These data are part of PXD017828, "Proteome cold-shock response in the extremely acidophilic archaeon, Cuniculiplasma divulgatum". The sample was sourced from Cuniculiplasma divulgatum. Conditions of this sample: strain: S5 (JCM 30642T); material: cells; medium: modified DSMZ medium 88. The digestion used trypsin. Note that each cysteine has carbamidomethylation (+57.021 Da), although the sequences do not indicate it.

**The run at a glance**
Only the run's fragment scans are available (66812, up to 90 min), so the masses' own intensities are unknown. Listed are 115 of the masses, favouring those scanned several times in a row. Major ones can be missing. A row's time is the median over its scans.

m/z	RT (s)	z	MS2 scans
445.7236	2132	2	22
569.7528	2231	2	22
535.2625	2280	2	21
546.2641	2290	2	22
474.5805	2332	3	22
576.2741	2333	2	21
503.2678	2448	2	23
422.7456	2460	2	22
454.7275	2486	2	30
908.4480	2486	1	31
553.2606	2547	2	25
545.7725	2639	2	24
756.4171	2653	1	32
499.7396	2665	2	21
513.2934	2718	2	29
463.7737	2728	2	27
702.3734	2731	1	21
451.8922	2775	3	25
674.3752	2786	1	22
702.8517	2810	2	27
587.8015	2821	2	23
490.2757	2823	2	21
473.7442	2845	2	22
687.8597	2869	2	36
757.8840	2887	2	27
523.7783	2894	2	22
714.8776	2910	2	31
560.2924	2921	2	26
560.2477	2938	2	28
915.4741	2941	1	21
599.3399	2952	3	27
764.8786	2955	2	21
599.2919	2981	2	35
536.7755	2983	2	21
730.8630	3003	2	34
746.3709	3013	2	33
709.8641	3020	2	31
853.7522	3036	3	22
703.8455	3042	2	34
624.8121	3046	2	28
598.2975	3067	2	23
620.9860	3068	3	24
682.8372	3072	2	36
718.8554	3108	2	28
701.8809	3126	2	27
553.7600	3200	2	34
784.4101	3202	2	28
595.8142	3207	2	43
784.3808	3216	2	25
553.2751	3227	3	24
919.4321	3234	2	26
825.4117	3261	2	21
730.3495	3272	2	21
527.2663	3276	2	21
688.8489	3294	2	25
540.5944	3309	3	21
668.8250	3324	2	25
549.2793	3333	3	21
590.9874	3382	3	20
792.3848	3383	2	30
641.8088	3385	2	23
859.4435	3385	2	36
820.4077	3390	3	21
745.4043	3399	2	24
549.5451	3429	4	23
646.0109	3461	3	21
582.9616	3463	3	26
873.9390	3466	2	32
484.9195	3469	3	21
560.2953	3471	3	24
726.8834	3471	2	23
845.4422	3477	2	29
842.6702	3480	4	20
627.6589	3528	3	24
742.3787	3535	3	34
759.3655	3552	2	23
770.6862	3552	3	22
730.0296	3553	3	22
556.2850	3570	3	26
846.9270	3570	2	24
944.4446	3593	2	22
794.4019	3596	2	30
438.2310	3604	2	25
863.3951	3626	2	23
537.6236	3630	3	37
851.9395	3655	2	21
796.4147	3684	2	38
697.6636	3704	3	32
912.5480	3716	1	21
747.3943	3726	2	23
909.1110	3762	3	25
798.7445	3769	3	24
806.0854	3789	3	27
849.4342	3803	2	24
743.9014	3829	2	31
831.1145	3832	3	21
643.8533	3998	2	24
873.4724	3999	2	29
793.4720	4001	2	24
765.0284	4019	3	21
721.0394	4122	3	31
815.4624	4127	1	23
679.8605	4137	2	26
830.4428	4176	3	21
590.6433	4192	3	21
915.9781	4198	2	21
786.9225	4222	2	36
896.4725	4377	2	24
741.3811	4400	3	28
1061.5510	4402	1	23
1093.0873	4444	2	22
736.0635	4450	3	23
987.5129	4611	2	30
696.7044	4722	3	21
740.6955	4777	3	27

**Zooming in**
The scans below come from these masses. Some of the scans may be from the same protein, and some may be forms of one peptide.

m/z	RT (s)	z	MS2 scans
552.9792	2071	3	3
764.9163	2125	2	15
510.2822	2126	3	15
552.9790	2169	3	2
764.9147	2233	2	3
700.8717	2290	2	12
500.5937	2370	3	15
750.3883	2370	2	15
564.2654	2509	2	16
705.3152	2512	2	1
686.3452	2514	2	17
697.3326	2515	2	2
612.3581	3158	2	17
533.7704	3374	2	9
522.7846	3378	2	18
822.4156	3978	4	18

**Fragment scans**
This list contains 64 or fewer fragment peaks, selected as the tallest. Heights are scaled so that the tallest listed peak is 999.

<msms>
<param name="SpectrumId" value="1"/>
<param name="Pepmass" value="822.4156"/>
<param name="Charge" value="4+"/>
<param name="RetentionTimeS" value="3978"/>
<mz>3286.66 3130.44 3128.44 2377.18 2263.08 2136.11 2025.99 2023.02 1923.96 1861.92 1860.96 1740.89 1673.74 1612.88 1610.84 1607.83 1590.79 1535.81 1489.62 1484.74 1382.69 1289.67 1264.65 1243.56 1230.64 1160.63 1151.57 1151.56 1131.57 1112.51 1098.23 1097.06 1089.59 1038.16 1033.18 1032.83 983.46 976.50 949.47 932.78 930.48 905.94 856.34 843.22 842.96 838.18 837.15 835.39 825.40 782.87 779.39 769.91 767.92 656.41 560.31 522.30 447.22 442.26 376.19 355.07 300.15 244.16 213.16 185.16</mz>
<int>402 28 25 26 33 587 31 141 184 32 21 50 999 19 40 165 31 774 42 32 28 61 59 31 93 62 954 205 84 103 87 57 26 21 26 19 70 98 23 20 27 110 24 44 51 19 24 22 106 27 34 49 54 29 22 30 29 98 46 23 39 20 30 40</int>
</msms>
Peak assignments:
185.16  a2
213.16  b2
779.39  b15-18^2
930.48  b18^2
1151.56  y11
1151.57  y22-18^2
1264.65  y12
1382.69  b26-18^2
1484.74  y14
2023.02  b19
2136.11  b20
3286.66  precursor
Top hit: IVPDVVTDQTAAHDLNLGYIPEGYTVESAAK, 60%

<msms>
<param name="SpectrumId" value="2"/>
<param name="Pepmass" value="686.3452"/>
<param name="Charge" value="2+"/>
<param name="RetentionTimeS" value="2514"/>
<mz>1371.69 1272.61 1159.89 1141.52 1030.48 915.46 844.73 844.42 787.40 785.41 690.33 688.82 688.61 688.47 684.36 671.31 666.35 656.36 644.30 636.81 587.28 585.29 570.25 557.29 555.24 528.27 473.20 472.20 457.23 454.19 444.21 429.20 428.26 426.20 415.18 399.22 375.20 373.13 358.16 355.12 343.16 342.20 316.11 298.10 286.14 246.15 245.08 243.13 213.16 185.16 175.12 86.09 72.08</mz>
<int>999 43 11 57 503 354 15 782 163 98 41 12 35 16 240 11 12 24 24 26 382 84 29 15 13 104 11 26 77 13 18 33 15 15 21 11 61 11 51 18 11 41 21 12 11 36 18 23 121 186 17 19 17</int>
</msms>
Peak assignments:
175.12  y1
185.16  a2
213.16  b2
245.08  internal ED
246.15  y2
298.10  internal EDA-18
316.11  internal EDA
342.20  b3
358.16  internal LED
373.13  internal EDAG
375.20  y3
429.20  internal LEDA
457.23  b4
473.20  y4-17
528.27  b5
557.29  a6
570.25  y5-17
585.29  b6
587.28  y5
636.81  y12^2
656.36  a7
666.35  b7-18
684.36  b7
785.41  b8
787.40  y7
844.42  y8
915.46  y9
1030.48  y10
1141.52  y11-18
1272.61  y12
Top hit: VLEDAGVTPDEAR, 99%

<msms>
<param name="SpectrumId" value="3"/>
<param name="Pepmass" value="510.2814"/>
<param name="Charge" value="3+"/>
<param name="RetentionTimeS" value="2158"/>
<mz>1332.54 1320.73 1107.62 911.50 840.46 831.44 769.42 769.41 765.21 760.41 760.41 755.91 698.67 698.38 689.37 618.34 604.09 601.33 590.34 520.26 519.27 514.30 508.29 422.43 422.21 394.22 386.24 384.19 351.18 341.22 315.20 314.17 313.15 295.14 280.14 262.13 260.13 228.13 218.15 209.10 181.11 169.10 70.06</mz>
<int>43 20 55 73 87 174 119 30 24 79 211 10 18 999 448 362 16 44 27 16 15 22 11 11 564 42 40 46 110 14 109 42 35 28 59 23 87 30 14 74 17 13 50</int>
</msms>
Peak assignments:
169.10  internal AP
181.11  a2
209.10  b2
218.15  y2
260.13  b6^2
262.13  b3-18
280.14  b3
295.14  internal PSQ-18
313.15  internal PSQ
315.20  y3
351.18  b4
384.19  internal APSQ
386.24  y4
394.22  a5
422.21  b5
514.30  y5
519.27  b6
590.34  a7
601.33  y6
618.34  b7
689.37  b8
698.38  y7
760.41  b9
769.42  y8
831.44  b10
840.46  y9
911.50  y10
1107.62  y12
1320.73  y15
Top hit: HAAAAPVAAAPSQAPAK, 99%

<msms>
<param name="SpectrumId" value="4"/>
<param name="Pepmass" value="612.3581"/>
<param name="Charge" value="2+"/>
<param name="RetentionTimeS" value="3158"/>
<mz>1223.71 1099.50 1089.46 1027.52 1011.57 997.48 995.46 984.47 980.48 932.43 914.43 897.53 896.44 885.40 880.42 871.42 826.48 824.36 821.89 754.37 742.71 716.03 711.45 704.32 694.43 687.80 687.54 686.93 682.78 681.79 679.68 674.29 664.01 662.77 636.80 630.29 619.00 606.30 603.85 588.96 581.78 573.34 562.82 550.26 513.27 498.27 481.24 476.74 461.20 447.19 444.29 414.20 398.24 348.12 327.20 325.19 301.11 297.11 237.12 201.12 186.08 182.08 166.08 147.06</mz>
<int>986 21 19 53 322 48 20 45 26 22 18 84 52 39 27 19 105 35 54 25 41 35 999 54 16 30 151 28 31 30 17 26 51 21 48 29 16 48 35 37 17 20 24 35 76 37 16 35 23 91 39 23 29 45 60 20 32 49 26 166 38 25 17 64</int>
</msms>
Peak assignments:
325.19  internal PGIG
327.20  b3
398.24  b4
414.20  internal LNAD
444.29  y4
513.27  b5
562.82  y11^2
603.85  precursor-17^2
694.43  y7-17
711.45  y7
826.48  y8
897.53  y9
1011.57  y10
1223.71  precursor
Top hit: VLNADPGIGVIR, 99%

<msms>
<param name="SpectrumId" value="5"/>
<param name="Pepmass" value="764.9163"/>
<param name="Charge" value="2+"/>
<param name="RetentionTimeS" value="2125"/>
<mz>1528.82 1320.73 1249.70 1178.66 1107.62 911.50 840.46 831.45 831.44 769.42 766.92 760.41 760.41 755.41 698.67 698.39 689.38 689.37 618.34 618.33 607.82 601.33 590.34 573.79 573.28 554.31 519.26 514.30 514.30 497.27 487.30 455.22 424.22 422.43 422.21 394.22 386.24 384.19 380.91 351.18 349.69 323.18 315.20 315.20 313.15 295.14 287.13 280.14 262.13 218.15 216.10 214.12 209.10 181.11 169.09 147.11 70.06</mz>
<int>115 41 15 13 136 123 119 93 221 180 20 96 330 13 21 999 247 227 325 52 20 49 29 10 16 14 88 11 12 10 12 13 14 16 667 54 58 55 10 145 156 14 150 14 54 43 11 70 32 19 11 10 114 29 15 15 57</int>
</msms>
The same neutral mass as scan 3, at another charge. Recurring here: scan 3's y5, y6, y7, y8, y9, y10, y12 and y15.
Peak assignments:
181.11  a2
209.10  b2
218.15  y2
262.13  b3-18
280.14  b3
315.20  y3
351.18  b4
384.19  internal APSQ
386.24  y4
394.22  a5
422.21  b5
497.27  y5-17
514.30  y5
519.26  b6
554.31  y12^2
590.34  a7
601.33  y6
607.82  b14^2
618.34  b7
689.38  b8
698.39  y7
760.41  b9
769.42  y8
831.44  b10
840.46  y9
911.50  y10
1107.62  y12
1178.66  y13
1249.70  y14
1320.73  y15
1528.82  precursor
Top hit: HAAAAPVAAAPSQAPAK, 99%

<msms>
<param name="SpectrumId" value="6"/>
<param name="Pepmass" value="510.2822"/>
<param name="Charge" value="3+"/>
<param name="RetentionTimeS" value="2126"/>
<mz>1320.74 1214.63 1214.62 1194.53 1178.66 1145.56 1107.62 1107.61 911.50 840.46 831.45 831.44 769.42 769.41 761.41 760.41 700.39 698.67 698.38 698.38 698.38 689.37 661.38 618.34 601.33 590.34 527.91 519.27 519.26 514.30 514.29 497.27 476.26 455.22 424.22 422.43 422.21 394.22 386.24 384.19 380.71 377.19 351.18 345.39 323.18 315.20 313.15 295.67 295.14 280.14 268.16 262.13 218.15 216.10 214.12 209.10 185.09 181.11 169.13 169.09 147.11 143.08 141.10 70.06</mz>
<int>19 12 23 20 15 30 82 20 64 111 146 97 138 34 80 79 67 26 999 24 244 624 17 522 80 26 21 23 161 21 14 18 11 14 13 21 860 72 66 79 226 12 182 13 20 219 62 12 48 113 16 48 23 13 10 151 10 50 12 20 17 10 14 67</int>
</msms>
The same precursor as scan 3. Shared peaks include that scan's y5, y6, y7, y8, y9, y10, y12 and y15.
Peak assignments:
147.11  y1
181.11  a2
209.10  b2
216.10  internal SQ
218.15  y2
262.13  b3-18
268.16  internal APV
280.14  b3
313.15  internal PSQ
315.20  y3
323.18  a4
351.18  b4
380.71  b9^2
384.19  internal APSQ
386.24  y4
394.22  a5
422.21  b5
497.27  y5-17
514.30  y5
519.27  b6
590.34  a7
601.33  y6
618.34  b7
661.38  a8
689.37  b8
698.38  y7
760.41  b9
769.42  y8
831.45  b10
840.46  y9
911.50  y10
1107.62  y12
1178.66  y13
1214.62  b14
1320.74  y15
Top hit: HAAAAPVAAAPSQAPAK, 99%

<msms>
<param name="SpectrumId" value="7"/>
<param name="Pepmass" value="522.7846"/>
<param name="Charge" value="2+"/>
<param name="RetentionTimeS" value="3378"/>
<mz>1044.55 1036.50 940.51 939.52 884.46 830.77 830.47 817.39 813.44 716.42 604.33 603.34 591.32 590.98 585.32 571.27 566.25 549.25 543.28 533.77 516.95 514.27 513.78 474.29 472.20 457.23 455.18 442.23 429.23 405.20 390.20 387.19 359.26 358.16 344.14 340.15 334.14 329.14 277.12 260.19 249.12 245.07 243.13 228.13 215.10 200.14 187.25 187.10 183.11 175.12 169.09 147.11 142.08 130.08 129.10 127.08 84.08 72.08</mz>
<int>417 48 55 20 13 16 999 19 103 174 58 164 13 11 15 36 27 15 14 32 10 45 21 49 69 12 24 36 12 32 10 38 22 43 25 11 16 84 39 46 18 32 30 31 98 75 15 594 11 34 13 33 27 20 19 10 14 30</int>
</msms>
Peak assignments:
187.10  a2
215.10  b2
245.07  internal ED
260.19  y2
329.14  b3
340.15  internal IED-18
344.14  internal EDV
358.16  internal IED
359.26  y3
442.23  b4
457.23  internal IEDV
472.20  internal NIED
474.29  y4
513.78  precursor-18^2
514.27  precursor-17^2
543.28  a5
571.27  b5
585.32  y5-18
603.34  y5
716.42  y6
813.44  y7-17
830.47  y7
1044.55  precursor
Top hit: DVNIEDVIK, 99%

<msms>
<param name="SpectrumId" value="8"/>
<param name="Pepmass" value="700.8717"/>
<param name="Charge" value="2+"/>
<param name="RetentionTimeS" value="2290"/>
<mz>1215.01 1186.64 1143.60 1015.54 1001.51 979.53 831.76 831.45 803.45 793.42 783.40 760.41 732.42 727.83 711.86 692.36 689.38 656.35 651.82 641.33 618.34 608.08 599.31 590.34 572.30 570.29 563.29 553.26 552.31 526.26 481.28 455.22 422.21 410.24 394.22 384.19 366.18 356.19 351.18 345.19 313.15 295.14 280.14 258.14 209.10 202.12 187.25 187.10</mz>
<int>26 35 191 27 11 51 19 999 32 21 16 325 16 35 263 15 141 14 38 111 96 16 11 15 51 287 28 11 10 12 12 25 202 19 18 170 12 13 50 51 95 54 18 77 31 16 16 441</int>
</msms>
Relative to scan 5, the neutral mass is about 128.09 Da lighter. The peaks in common include that scan's b2, b3, b4, b5, b7, b8, b9 and b10. Shifted by that mass: that scan's y4 to 258.14 (y3 here), y7 to 570.29 (y6 here), y8 to 641.33 (y7 here), y10 to 783.40 (y9 here), y12 to 979.53 (y11 here).
Peak assignments:
187.10  y2
209.10  b2
258.14  y3
280.14  b3
313.15  internal PSQ
345.19  b8^2
351.18  b4
384.19  internal APSQ
422.21  b5
455.22  y5-18
553.26  y6-17
563.29  b13-18^2
570.29  y6
572.30  b13^2
590.34  a7
599.31  b14-17^2
618.34  b7
641.33  y7
656.35  b15^2
689.38  b8
692.36  precursor-17^2
732.42  a9
760.41  b9
783.40  y9
803.45  a10
831.45  b10
979.53  y11
1015.54  b12
1143.60  b13
Top hit: HAAAAPVAAAPSQAPA, 99%

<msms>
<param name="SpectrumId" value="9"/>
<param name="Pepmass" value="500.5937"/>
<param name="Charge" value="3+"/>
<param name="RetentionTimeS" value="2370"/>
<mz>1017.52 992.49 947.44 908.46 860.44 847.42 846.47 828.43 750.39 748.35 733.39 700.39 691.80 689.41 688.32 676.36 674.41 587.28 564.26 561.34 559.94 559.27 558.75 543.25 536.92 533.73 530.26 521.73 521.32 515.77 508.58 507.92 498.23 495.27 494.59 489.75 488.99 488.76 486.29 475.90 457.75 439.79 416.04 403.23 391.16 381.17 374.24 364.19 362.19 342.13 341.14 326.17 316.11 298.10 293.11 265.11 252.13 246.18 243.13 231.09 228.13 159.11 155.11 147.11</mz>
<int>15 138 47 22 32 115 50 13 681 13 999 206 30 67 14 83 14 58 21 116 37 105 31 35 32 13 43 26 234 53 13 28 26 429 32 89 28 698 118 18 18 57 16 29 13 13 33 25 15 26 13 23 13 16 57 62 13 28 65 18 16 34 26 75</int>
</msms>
Peak assignments:
494.59  precursor-18^3
587.28  y5
688.32  y6
750.39  precursor^2
Top hit: KVLEDAGVTPDEAR, 60% or GERYMLKYSPQK, 5%
More than one peptide fits the precursor and some of the fragments.

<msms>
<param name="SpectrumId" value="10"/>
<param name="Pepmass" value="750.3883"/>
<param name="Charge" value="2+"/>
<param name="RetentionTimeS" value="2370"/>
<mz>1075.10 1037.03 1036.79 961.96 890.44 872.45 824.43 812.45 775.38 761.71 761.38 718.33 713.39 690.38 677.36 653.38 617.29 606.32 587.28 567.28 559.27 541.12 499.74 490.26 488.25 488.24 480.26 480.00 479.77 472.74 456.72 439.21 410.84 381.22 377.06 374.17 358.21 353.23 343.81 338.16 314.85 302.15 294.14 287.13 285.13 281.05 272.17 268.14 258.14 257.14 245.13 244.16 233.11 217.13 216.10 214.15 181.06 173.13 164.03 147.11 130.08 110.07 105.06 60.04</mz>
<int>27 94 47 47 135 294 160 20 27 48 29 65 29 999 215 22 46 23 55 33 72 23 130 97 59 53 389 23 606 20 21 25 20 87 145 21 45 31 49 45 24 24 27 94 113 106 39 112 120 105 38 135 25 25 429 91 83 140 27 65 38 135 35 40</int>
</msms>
Compared with scan 2, the neutral mass is about 128.09 Da heavier. Shared peaks include scan 2's y5. Shifted by that mass: scan 2's b6 to 713.39 (b7 here), b7 to 812.45 (b8 here).
Peak assignments:
587.28  y5
713.39  b7
812.45  b8
Top hit: KVLEDAGVTPDEAR, 60%

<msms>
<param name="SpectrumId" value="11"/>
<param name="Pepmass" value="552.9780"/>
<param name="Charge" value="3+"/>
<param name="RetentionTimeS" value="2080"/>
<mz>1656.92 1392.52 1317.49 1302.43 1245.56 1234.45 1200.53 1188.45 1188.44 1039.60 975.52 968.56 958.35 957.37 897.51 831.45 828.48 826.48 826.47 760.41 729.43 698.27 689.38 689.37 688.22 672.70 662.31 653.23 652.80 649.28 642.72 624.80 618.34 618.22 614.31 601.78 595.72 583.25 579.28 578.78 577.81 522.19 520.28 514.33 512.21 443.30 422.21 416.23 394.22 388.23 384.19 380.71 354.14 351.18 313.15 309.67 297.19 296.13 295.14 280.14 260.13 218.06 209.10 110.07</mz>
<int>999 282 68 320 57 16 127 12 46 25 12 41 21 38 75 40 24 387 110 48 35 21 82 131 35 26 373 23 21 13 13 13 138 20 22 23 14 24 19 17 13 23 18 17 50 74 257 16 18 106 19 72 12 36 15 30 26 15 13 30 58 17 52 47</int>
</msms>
Compared with scan 6, the neutral mass is about 128.09 Da heavier. Recurring here: scan 6's b3, b4, b5, b7, b8, b9, b9^2 and b10. Moved by the same mass: scan 6's y3 to 443.30 (y4 here), y4 to 514.33 (y5 here), y6 to 729.43 (y7 here), y7 to 826.48 (y8 here), y8 to 897.51 (y9 here).
Peak assignments:
209.10  b2
260.13  b6^2
280.14  b3
297.19  internal PAK
309.67  b7^2
351.18  b4
380.71  b9^2
384.19  internal APSQ
394.22  a5
416.23  b10^2
422.21  b5
443.30  y4
514.33  y5
618.34  b7
689.38  b8
729.43  y7
760.41  b9
826.48  y8
831.45  b10
897.51  y9
968.56  y10
1039.60  y11
1656.92  precursor
Top hit: HAAAAPVAAAPSQAPAKK, 99%

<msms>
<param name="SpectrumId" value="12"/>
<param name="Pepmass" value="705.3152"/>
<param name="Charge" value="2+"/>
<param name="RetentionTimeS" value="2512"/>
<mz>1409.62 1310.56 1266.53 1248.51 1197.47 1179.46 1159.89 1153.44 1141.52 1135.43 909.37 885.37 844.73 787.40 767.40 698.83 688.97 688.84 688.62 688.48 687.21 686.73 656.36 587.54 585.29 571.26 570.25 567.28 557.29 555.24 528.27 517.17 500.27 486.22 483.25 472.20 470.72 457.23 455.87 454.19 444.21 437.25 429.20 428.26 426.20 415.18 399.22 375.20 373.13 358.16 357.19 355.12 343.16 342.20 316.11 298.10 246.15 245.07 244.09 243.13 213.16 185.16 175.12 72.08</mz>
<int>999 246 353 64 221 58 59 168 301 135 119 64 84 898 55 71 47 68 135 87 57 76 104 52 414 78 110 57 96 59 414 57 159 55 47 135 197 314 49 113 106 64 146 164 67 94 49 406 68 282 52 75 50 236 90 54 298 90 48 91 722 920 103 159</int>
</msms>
Against scan 2, the neutral mass is about 37.94 Da heavier. Shared peaks include that scan's b2, b3, b4, b5, b6, y1, y2 and y3. Moved by the same mass: that scan's y12 to 1310.56.
Peak assignments:
175.12  y1
185.16  a2
213.16  b2
243.13  internal LE
244.09  internal DAG
245.07  internal ED
246.15  y2
298.10  internal EDA-18
316.11  internal EDA
342.20  b3
343.16  internal DAGV
355.12  y6-17^2
357.19  y3-18
358.16  internal LED
373.13  internal EDAG
375.20  y3
429.20  internal LEDA
457.23  b4
500.27  a5
528.27  b5
557.29  a6
567.28  b6-18
585.29  b6
767.40  b8-18
1179.46  y11-18
1197.47  y11
1310.56  y12
1409.62  precursor
Top hit: VLEDAGVTPDEAR + a calcium ion in place of two protons (+37.947 Da) (site open), 90%

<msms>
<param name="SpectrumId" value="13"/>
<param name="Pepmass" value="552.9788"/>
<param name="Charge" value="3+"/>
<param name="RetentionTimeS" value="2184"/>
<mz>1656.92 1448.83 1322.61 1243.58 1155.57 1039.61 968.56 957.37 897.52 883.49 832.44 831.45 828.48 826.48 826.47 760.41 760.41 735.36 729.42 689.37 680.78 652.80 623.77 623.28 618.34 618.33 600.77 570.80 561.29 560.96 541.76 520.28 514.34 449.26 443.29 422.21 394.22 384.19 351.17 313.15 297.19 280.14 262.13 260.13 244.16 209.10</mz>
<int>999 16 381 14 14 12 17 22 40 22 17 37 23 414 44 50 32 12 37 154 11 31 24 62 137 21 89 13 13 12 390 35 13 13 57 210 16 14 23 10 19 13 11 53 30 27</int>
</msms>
Same precursor as scan 11, but 2 min later. Recurring here: scan 11's b9, b10, y4, y5, y7, y8, y9 and y10.
Peak assignments:
209.10  b2
260.13  b6^2
262.13  b3-18
280.14  b3
297.19  internal PAK
313.15  internal PSQ
351.17  b4
384.19  internal APSQ
394.22  a5
422.21  b5
443.29  y4
449.26  y9^2
514.34  y5
618.34  b7
689.37  b8
729.42  y7
760.41  b9
826.48  y8
831.45  b10
897.52  y9
968.56  y10
1448.83  y16
1656.92  precursor
Top hit: HAAAAPVAAAPSQAPAKK, 99%

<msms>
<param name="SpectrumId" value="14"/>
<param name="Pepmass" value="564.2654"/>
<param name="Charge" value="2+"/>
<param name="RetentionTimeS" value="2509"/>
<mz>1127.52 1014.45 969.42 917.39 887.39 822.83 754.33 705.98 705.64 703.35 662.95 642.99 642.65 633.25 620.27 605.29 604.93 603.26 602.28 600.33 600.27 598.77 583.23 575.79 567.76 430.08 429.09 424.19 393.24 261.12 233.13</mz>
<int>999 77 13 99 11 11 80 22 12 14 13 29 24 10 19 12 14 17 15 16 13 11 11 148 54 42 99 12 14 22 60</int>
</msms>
Peak assignments:
754.33  y6
917.39  y7
1014.45  y8
1127.52  precursor
Top hit: IPYYGEEEK, 90%

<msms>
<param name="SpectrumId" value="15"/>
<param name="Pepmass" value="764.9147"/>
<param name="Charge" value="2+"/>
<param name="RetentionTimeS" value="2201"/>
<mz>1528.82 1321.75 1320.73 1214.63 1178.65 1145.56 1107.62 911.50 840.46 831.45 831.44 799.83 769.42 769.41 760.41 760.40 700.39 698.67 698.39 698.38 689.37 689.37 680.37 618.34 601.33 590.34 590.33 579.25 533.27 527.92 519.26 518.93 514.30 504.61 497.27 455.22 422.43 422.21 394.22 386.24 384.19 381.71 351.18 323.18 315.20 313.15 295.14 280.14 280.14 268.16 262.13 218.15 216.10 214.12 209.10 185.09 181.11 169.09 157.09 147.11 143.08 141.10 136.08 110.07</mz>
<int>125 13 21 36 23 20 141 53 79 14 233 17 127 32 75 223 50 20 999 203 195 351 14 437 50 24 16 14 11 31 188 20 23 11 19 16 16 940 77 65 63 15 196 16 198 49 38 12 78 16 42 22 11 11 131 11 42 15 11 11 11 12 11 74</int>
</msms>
The same precursor as scan 5. Shared peaks include scan 5's y6, y7, y8, y9, y10, y12, y13 and y15.
Peak assignments:
147.11  y1
181.11  a2
185.09  internal PS
209.10  b2
214.12  internal AAA
216.10  internal SQ
218.15  y2
262.13  b3-18
280.14  b3
295.14  internal PSQ-18
313.15  internal PSQ
315.20  y3
323.18  a4
351.18  b4
384.19  internal APSQ
386.24  y4
394.22  a5
422.21  b5
497.27  y5-17
514.30  y5
519.26  b6
590.34  a7
601.33  y6
618.34  b7
680.37  y7-18
689.37  b8
698.39  y7
760.41  b9
769.42  y8
831.45  b10
840.46  y9
911.50  y10
1107.62  y12
1178.65  y13
1214.63  b14
1320.73  y15
1528.82  precursor
Top hit: HAAAAPVAAAPSQAPAK, 99%

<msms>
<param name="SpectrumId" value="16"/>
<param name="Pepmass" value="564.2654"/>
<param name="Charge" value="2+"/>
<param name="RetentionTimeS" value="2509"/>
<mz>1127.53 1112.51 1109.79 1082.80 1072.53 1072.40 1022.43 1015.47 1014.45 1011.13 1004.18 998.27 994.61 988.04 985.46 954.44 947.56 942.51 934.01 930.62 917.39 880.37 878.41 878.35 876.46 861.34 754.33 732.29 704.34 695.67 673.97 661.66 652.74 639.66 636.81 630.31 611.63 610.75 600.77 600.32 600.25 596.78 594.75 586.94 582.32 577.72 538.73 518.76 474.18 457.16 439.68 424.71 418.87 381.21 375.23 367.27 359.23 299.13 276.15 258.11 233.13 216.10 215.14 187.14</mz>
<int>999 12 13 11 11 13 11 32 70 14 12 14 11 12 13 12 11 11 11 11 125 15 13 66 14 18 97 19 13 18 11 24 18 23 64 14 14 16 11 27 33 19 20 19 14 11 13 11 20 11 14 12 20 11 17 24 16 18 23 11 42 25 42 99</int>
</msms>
The same precursor as scan 14 and at about the same time. Shared peaks include that scan's y6, y7 and y8.
Peak assignments:
276.15  y2
754.33  y6
917.39  y7
1014.45  y8
1127.53  precursor
Top hit: IPYYGEEEK, 90%

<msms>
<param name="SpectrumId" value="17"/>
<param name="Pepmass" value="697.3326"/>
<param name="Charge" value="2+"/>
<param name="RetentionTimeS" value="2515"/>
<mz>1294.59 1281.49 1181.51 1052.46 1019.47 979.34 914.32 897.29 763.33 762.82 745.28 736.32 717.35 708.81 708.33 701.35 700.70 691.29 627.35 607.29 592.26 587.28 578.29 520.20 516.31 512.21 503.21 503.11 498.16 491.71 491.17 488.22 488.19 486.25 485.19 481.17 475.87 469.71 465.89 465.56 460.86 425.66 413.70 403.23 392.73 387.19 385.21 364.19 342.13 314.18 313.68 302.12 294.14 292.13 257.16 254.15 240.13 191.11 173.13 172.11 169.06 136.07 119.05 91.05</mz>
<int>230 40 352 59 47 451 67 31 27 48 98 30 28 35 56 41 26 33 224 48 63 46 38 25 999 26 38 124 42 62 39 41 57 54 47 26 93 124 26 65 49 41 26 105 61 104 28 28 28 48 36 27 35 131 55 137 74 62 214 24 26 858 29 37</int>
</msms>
Peak assignments:
587.28  y5
1019.47  b10
1052.46  y10
1181.51  y11
1294.59  y12
Top hit: VLEDAGVTPDEAR and a sodium ion in place of a proton (+21.982 Da), position not fixed by the fragments, 40%

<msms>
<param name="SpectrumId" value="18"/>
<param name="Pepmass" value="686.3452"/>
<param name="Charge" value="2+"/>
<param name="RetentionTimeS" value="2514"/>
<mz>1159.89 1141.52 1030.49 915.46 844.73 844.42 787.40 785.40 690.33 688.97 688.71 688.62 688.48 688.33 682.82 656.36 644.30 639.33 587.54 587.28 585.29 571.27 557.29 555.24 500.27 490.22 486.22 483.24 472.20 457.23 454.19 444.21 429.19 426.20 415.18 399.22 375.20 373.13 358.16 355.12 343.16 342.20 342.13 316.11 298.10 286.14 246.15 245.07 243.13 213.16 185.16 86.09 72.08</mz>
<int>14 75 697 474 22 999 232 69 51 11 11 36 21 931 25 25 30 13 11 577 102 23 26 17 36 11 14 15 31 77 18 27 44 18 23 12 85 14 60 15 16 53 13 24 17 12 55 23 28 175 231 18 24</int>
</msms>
Same precursor as scan 2 and at about the same time. Shared peaks include scan 2's b8, y2, y3, y5, y7, y8, y9 and y10.
Peak assignments:
185.16  a2
213.16  b2
245.07  internal ED
246.15  y2
298.10  internal EDA-18
316.11  internal EDA
342.13  internal PDE
342.20  b3
358.16  internal LED
373.13  internal EDAG
375.20  y3
457.23  b4
490.22  y4
557.29  a6
571.27  y11-18^2
585.29  b6
587.28  y5
688.33  y6
785.40  b8
787.40  y7
844.42  y8
915.46  y9
1030.49  y10
1141.52  y11-18
Top hit: VLEDAGVTPDEAR, 99%

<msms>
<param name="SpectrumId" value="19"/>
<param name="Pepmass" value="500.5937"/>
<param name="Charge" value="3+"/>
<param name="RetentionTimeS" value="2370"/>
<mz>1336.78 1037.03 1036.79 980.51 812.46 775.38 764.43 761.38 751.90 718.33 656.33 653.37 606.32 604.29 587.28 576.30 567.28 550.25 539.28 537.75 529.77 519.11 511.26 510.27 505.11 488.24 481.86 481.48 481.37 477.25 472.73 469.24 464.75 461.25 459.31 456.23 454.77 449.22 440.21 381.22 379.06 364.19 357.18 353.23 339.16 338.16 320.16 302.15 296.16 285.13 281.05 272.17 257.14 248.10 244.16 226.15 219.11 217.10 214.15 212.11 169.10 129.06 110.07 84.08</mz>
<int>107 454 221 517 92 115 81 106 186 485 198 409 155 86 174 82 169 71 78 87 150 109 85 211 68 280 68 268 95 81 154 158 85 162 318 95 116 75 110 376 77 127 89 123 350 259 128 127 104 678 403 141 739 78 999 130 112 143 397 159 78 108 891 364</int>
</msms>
Peak assignments:
285.13  y5-18^2
587.28  y5
812.46  b8
Top hit: KVLEDAGVTPDEAR, 60%

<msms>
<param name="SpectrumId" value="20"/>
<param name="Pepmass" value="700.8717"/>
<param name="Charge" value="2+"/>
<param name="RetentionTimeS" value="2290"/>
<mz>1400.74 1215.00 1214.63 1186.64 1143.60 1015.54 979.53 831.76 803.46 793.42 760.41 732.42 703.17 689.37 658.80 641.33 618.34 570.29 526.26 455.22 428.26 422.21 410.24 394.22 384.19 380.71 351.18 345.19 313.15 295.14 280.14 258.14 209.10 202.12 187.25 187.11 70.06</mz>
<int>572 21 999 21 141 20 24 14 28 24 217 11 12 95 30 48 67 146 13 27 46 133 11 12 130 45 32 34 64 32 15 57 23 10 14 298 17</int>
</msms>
The same precursor as scan 8 and at about the same time. Recurring here: that scan's b9, b12, b13, y2, y3, y6, y7 and y11.
Peak assignments:
187.11  y2
209.10  b2
258.14  y3
280.14  b3
295.14  internal PSQ-18
313.15  internal PSQ
345.19  b8^2
351.18  b4
380.71  b9^2
384.19  internal APSQ
394.22  a5
410.24  internal PVAAA
422.21  b5
455.22  y5-18
570.29  y6
618.34  b7
641.33  y7
689.37  b8
732.42  a9
760.41  b9
979.53  y11
1015.54  b12
1143.60  b13
1186.64  a14
1214.63  b14
Top hit: HAAAAPVAAAPSQAPA, 99%

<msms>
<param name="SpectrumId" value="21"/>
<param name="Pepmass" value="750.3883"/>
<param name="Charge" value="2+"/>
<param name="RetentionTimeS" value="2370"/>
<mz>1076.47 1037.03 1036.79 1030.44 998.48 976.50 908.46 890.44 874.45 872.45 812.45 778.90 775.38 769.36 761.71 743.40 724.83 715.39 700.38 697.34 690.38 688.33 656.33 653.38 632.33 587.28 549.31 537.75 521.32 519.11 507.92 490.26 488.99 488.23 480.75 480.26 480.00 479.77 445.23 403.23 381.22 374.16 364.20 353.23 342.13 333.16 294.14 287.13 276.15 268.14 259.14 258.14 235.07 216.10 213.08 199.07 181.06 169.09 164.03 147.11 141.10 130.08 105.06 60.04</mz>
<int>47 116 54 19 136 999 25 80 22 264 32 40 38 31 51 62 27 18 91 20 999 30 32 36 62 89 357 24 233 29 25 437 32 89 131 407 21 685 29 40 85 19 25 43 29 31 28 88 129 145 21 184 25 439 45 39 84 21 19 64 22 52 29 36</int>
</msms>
Peak assignments:
587.28  y5
688.33  y6
812.45  b8
Top hit: KVLEDAGVTPDEAR, 60%

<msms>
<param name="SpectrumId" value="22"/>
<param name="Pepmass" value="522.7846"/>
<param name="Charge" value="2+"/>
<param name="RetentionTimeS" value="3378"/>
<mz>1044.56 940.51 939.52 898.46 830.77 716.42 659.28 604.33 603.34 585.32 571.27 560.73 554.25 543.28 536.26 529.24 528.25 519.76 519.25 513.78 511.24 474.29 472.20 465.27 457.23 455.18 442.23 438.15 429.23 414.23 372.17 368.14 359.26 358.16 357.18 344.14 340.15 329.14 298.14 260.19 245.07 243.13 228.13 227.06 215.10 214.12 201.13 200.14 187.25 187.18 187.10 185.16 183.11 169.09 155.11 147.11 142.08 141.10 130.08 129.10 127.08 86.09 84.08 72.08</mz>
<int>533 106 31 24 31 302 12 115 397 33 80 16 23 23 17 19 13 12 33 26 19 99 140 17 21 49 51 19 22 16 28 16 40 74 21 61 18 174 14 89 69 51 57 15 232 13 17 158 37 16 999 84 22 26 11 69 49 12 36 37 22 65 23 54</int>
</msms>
The same precursor as scan 7 and at about the same time. Shared peaks include scan 7's b3, b4, b5, y2, y3, y4, y5 and y6.
Peak assignments:
147.11  y1
187.10  a2
200.14  internal NI-28
215.10  b2
228.13  internal NI
243.13  internal IE
245.07  internal ED
260.19  y2
329.14  b3
340.15  internal IED-18
344.14  internal EDV
357.18  internal NIE
358.16  internal IED
359.26  y3
414.23  a4
442.23  b4
457.23  internal IEDV
465.27  y8^2
472.20  internal NIED
474.29  y4
513.78  precursor-18^2
543.28  a5
554.25  b5-17
571.27  b5
585.32  y5-18
603.34  y5
716.42  y6
898.46  b8
1044.56  precursor
Top hit: DVNIEDVIK, 99%

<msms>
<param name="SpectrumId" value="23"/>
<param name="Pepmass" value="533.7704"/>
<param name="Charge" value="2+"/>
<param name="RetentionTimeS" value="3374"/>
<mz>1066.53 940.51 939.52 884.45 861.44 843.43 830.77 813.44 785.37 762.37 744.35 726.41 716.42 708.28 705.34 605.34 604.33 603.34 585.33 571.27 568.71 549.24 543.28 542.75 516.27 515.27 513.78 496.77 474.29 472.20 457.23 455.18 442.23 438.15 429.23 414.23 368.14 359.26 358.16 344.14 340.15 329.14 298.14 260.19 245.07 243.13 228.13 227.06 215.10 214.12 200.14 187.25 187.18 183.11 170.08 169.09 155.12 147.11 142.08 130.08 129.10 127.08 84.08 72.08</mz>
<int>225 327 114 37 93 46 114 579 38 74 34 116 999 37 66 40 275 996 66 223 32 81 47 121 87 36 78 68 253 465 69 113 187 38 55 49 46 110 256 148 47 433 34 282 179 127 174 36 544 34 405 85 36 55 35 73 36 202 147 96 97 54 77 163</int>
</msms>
Compared with scan 7, this peptide measures about 21.97 Da heavier. The peaks in common include that scan's b2, b3, b4, y2, y3 and y4.
Peak assignments:
130.08  y1-17
147.11  y1
215.10  b2
260.19  y2
329.14  b3
359.26  y3
414.23  a4
442.23  b4
474.29  y4
708.28  b6
1066.53  precursor
Top hit: DVNIEDVIK plus a sodium ion in place of a proton (+21.982 Da), site not determined, 90%

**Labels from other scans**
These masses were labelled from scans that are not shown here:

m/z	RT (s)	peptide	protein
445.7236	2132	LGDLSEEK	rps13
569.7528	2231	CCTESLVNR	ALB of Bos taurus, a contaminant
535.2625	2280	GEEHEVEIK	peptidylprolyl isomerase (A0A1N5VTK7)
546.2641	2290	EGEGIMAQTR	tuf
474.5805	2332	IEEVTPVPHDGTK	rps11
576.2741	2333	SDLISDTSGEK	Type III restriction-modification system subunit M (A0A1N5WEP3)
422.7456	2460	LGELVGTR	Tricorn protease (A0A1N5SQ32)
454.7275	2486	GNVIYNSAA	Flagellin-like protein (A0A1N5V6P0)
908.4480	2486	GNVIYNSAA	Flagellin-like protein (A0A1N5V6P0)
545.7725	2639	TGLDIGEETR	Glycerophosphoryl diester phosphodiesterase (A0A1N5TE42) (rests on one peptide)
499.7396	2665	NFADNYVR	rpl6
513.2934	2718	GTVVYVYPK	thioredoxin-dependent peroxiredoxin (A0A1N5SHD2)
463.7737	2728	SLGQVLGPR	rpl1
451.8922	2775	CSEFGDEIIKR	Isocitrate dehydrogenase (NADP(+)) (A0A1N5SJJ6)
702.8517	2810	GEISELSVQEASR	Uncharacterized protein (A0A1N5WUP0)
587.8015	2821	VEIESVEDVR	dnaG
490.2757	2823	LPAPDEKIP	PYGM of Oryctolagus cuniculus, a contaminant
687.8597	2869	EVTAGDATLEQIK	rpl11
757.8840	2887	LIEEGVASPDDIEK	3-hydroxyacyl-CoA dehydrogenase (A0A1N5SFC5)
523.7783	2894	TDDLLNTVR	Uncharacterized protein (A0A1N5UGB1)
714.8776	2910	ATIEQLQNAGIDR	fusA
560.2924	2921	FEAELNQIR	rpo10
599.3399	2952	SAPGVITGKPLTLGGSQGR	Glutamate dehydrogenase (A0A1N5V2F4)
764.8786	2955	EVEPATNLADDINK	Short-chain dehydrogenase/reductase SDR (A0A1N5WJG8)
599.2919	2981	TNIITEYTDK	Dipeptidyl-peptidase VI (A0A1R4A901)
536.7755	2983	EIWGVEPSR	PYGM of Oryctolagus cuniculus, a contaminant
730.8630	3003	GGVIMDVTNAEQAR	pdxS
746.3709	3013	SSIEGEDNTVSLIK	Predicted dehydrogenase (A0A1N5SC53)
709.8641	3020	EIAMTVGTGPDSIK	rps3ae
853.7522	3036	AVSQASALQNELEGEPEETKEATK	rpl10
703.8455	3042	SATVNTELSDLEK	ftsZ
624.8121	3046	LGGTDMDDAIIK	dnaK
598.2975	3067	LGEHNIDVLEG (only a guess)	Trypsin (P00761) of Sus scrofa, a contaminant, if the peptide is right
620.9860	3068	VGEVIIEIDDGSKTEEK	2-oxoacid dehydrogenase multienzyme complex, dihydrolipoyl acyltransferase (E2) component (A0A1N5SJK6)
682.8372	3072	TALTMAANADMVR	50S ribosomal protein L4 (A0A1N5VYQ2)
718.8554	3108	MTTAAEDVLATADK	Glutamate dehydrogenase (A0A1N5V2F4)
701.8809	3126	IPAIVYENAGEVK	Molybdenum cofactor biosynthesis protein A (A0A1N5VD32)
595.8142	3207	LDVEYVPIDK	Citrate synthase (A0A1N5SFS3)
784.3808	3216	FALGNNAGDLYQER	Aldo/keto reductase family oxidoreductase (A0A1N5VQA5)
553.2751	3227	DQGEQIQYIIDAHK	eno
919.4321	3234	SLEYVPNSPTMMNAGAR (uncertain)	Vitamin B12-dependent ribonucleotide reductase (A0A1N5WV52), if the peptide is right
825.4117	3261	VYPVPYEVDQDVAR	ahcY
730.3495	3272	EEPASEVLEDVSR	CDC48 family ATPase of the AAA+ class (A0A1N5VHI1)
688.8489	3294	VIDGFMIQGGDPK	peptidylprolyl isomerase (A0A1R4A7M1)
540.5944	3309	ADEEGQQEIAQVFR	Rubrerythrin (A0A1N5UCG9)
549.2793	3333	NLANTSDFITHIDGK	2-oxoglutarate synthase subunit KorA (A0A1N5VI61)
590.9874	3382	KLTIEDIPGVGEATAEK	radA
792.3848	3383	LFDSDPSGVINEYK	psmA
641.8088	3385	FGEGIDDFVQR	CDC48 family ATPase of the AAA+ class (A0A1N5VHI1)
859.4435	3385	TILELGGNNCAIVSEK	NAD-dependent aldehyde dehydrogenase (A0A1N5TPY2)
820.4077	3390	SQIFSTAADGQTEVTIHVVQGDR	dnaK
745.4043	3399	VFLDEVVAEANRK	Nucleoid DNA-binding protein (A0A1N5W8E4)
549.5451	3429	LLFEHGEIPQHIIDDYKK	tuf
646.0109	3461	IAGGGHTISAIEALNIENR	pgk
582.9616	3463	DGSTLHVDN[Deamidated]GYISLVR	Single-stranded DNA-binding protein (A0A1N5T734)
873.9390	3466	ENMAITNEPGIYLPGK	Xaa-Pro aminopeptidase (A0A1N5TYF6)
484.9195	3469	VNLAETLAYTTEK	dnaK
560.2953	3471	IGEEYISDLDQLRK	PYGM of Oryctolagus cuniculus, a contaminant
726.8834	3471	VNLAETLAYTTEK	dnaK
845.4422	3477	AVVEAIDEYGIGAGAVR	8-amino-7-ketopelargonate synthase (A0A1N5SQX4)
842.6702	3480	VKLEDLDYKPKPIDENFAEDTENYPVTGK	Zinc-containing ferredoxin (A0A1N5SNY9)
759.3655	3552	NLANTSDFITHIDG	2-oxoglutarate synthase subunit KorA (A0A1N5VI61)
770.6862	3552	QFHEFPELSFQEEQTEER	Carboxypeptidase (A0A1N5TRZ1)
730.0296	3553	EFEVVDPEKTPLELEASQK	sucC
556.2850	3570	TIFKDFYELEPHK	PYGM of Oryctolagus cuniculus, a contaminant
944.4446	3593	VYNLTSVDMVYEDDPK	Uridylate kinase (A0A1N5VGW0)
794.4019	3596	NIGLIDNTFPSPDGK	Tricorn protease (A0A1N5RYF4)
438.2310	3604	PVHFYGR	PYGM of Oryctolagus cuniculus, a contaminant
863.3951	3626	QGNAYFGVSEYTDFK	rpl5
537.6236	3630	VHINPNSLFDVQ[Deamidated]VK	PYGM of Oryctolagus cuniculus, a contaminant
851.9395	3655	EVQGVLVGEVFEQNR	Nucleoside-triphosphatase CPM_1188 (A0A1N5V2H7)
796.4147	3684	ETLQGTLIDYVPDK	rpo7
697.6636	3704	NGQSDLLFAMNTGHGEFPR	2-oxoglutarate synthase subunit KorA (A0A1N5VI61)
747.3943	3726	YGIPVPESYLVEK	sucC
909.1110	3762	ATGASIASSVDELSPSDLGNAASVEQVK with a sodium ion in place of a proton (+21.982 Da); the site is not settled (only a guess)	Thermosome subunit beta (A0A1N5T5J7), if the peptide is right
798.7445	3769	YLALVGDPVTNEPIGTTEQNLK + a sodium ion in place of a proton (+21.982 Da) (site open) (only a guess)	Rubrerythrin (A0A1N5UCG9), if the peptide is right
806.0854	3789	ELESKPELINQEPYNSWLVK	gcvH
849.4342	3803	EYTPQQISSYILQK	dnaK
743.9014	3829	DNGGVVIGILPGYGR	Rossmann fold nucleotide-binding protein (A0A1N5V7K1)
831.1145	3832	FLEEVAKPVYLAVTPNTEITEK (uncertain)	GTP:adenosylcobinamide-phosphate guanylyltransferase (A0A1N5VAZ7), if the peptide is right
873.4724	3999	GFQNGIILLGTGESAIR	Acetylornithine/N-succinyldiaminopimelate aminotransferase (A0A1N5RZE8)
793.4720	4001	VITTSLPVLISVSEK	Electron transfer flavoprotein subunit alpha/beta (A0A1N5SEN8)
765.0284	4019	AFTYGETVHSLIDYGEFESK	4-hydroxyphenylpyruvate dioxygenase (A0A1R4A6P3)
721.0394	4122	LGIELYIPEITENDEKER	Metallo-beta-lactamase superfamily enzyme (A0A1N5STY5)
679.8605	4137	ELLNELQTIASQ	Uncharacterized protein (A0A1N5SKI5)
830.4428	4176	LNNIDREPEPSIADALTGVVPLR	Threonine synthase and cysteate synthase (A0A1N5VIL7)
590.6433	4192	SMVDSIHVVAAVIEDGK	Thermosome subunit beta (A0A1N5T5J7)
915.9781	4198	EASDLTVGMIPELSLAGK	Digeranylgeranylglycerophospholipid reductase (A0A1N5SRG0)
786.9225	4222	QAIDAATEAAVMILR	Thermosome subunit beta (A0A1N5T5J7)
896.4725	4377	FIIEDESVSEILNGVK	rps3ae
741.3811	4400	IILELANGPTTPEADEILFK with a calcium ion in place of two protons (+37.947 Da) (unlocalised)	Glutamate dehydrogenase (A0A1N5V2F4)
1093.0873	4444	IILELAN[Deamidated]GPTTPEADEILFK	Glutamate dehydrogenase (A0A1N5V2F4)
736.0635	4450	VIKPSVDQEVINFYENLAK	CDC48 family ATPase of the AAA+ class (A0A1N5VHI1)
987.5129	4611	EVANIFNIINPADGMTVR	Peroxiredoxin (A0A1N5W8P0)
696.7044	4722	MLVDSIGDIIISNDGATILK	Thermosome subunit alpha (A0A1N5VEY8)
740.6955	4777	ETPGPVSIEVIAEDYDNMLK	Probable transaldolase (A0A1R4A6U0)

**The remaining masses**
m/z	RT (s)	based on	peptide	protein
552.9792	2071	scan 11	HAAAAPVAAAPSQAPAKK	rpl12
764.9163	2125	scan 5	HAAAAPVAAAPSQAPAK	rpl12
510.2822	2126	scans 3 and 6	HAAAAPVAAAPSQAPAK	rpl12
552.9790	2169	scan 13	HAAAAPVAAAPSQAPAKK	rpl12
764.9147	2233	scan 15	HAAAAPVAAAPSQAPAK	rpl12
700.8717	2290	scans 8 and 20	HAAAAPVAAAPSQAPA	rpl12
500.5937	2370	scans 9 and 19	KVLEDAGVTPDEAR (uncertain)	rpl12, if the peptide is right
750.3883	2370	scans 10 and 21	KVLEDAGVTPDEAR (uncertain)	rpl12, if the peptide is right
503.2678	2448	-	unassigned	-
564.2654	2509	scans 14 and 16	IPYYGEEEK	hutU
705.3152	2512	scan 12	VLEDAGVTPDEAR + a calcium ion in place of two protons (+37.947 Da) (site open)	rpl12
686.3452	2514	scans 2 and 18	VLEDAGVTPDEAR	rpl12
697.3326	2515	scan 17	VLEDAGVTPDEAR with a sodium ion in place of a proton (+21.982 Da); the site is not settled (only a guess)	rpl12, if the peptide is right
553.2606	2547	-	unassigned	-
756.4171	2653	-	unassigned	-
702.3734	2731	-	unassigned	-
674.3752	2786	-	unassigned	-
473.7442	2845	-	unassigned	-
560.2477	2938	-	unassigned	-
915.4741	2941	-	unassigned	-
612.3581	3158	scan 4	VLNADPGIGVIR	hutU
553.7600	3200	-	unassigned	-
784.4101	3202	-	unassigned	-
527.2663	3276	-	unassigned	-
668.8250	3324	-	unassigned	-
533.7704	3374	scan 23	DVNIEDVIK with a sodium ion in place of a proton (+21.982 Da); the site is not settled	rpl12
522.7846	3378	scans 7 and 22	DVNIEDVIK	rpl12
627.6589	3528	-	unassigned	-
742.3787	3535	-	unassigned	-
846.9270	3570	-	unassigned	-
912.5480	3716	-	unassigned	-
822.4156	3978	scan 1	IVPDVVTDQTAAHDLNLGYIPEGYTVESAAK (uncertain)	hutU, if the peptide is right
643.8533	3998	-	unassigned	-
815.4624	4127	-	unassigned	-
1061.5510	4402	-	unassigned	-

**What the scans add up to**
- Scans 2, 3, 5, 6, 7, 8, 11, 12, 13, 15, 18, 20, 22 and 23: 5 peptides of Large ribosomal subunit protein P1 (rpl12, A0A1N5SIB9). These scans cover residues 25-37 and 47-73 of its 101 residues. Scans 9, 10, 17, 19 and 21 may belong here too.
- Scans 4, 14 and 16: 2 peptides of Probable urocanate hydratase (hutU, A0A1N5WS62). These scans cover residues 517-528 and 549-557 of its 557 residues. Scan 1 may belong here too.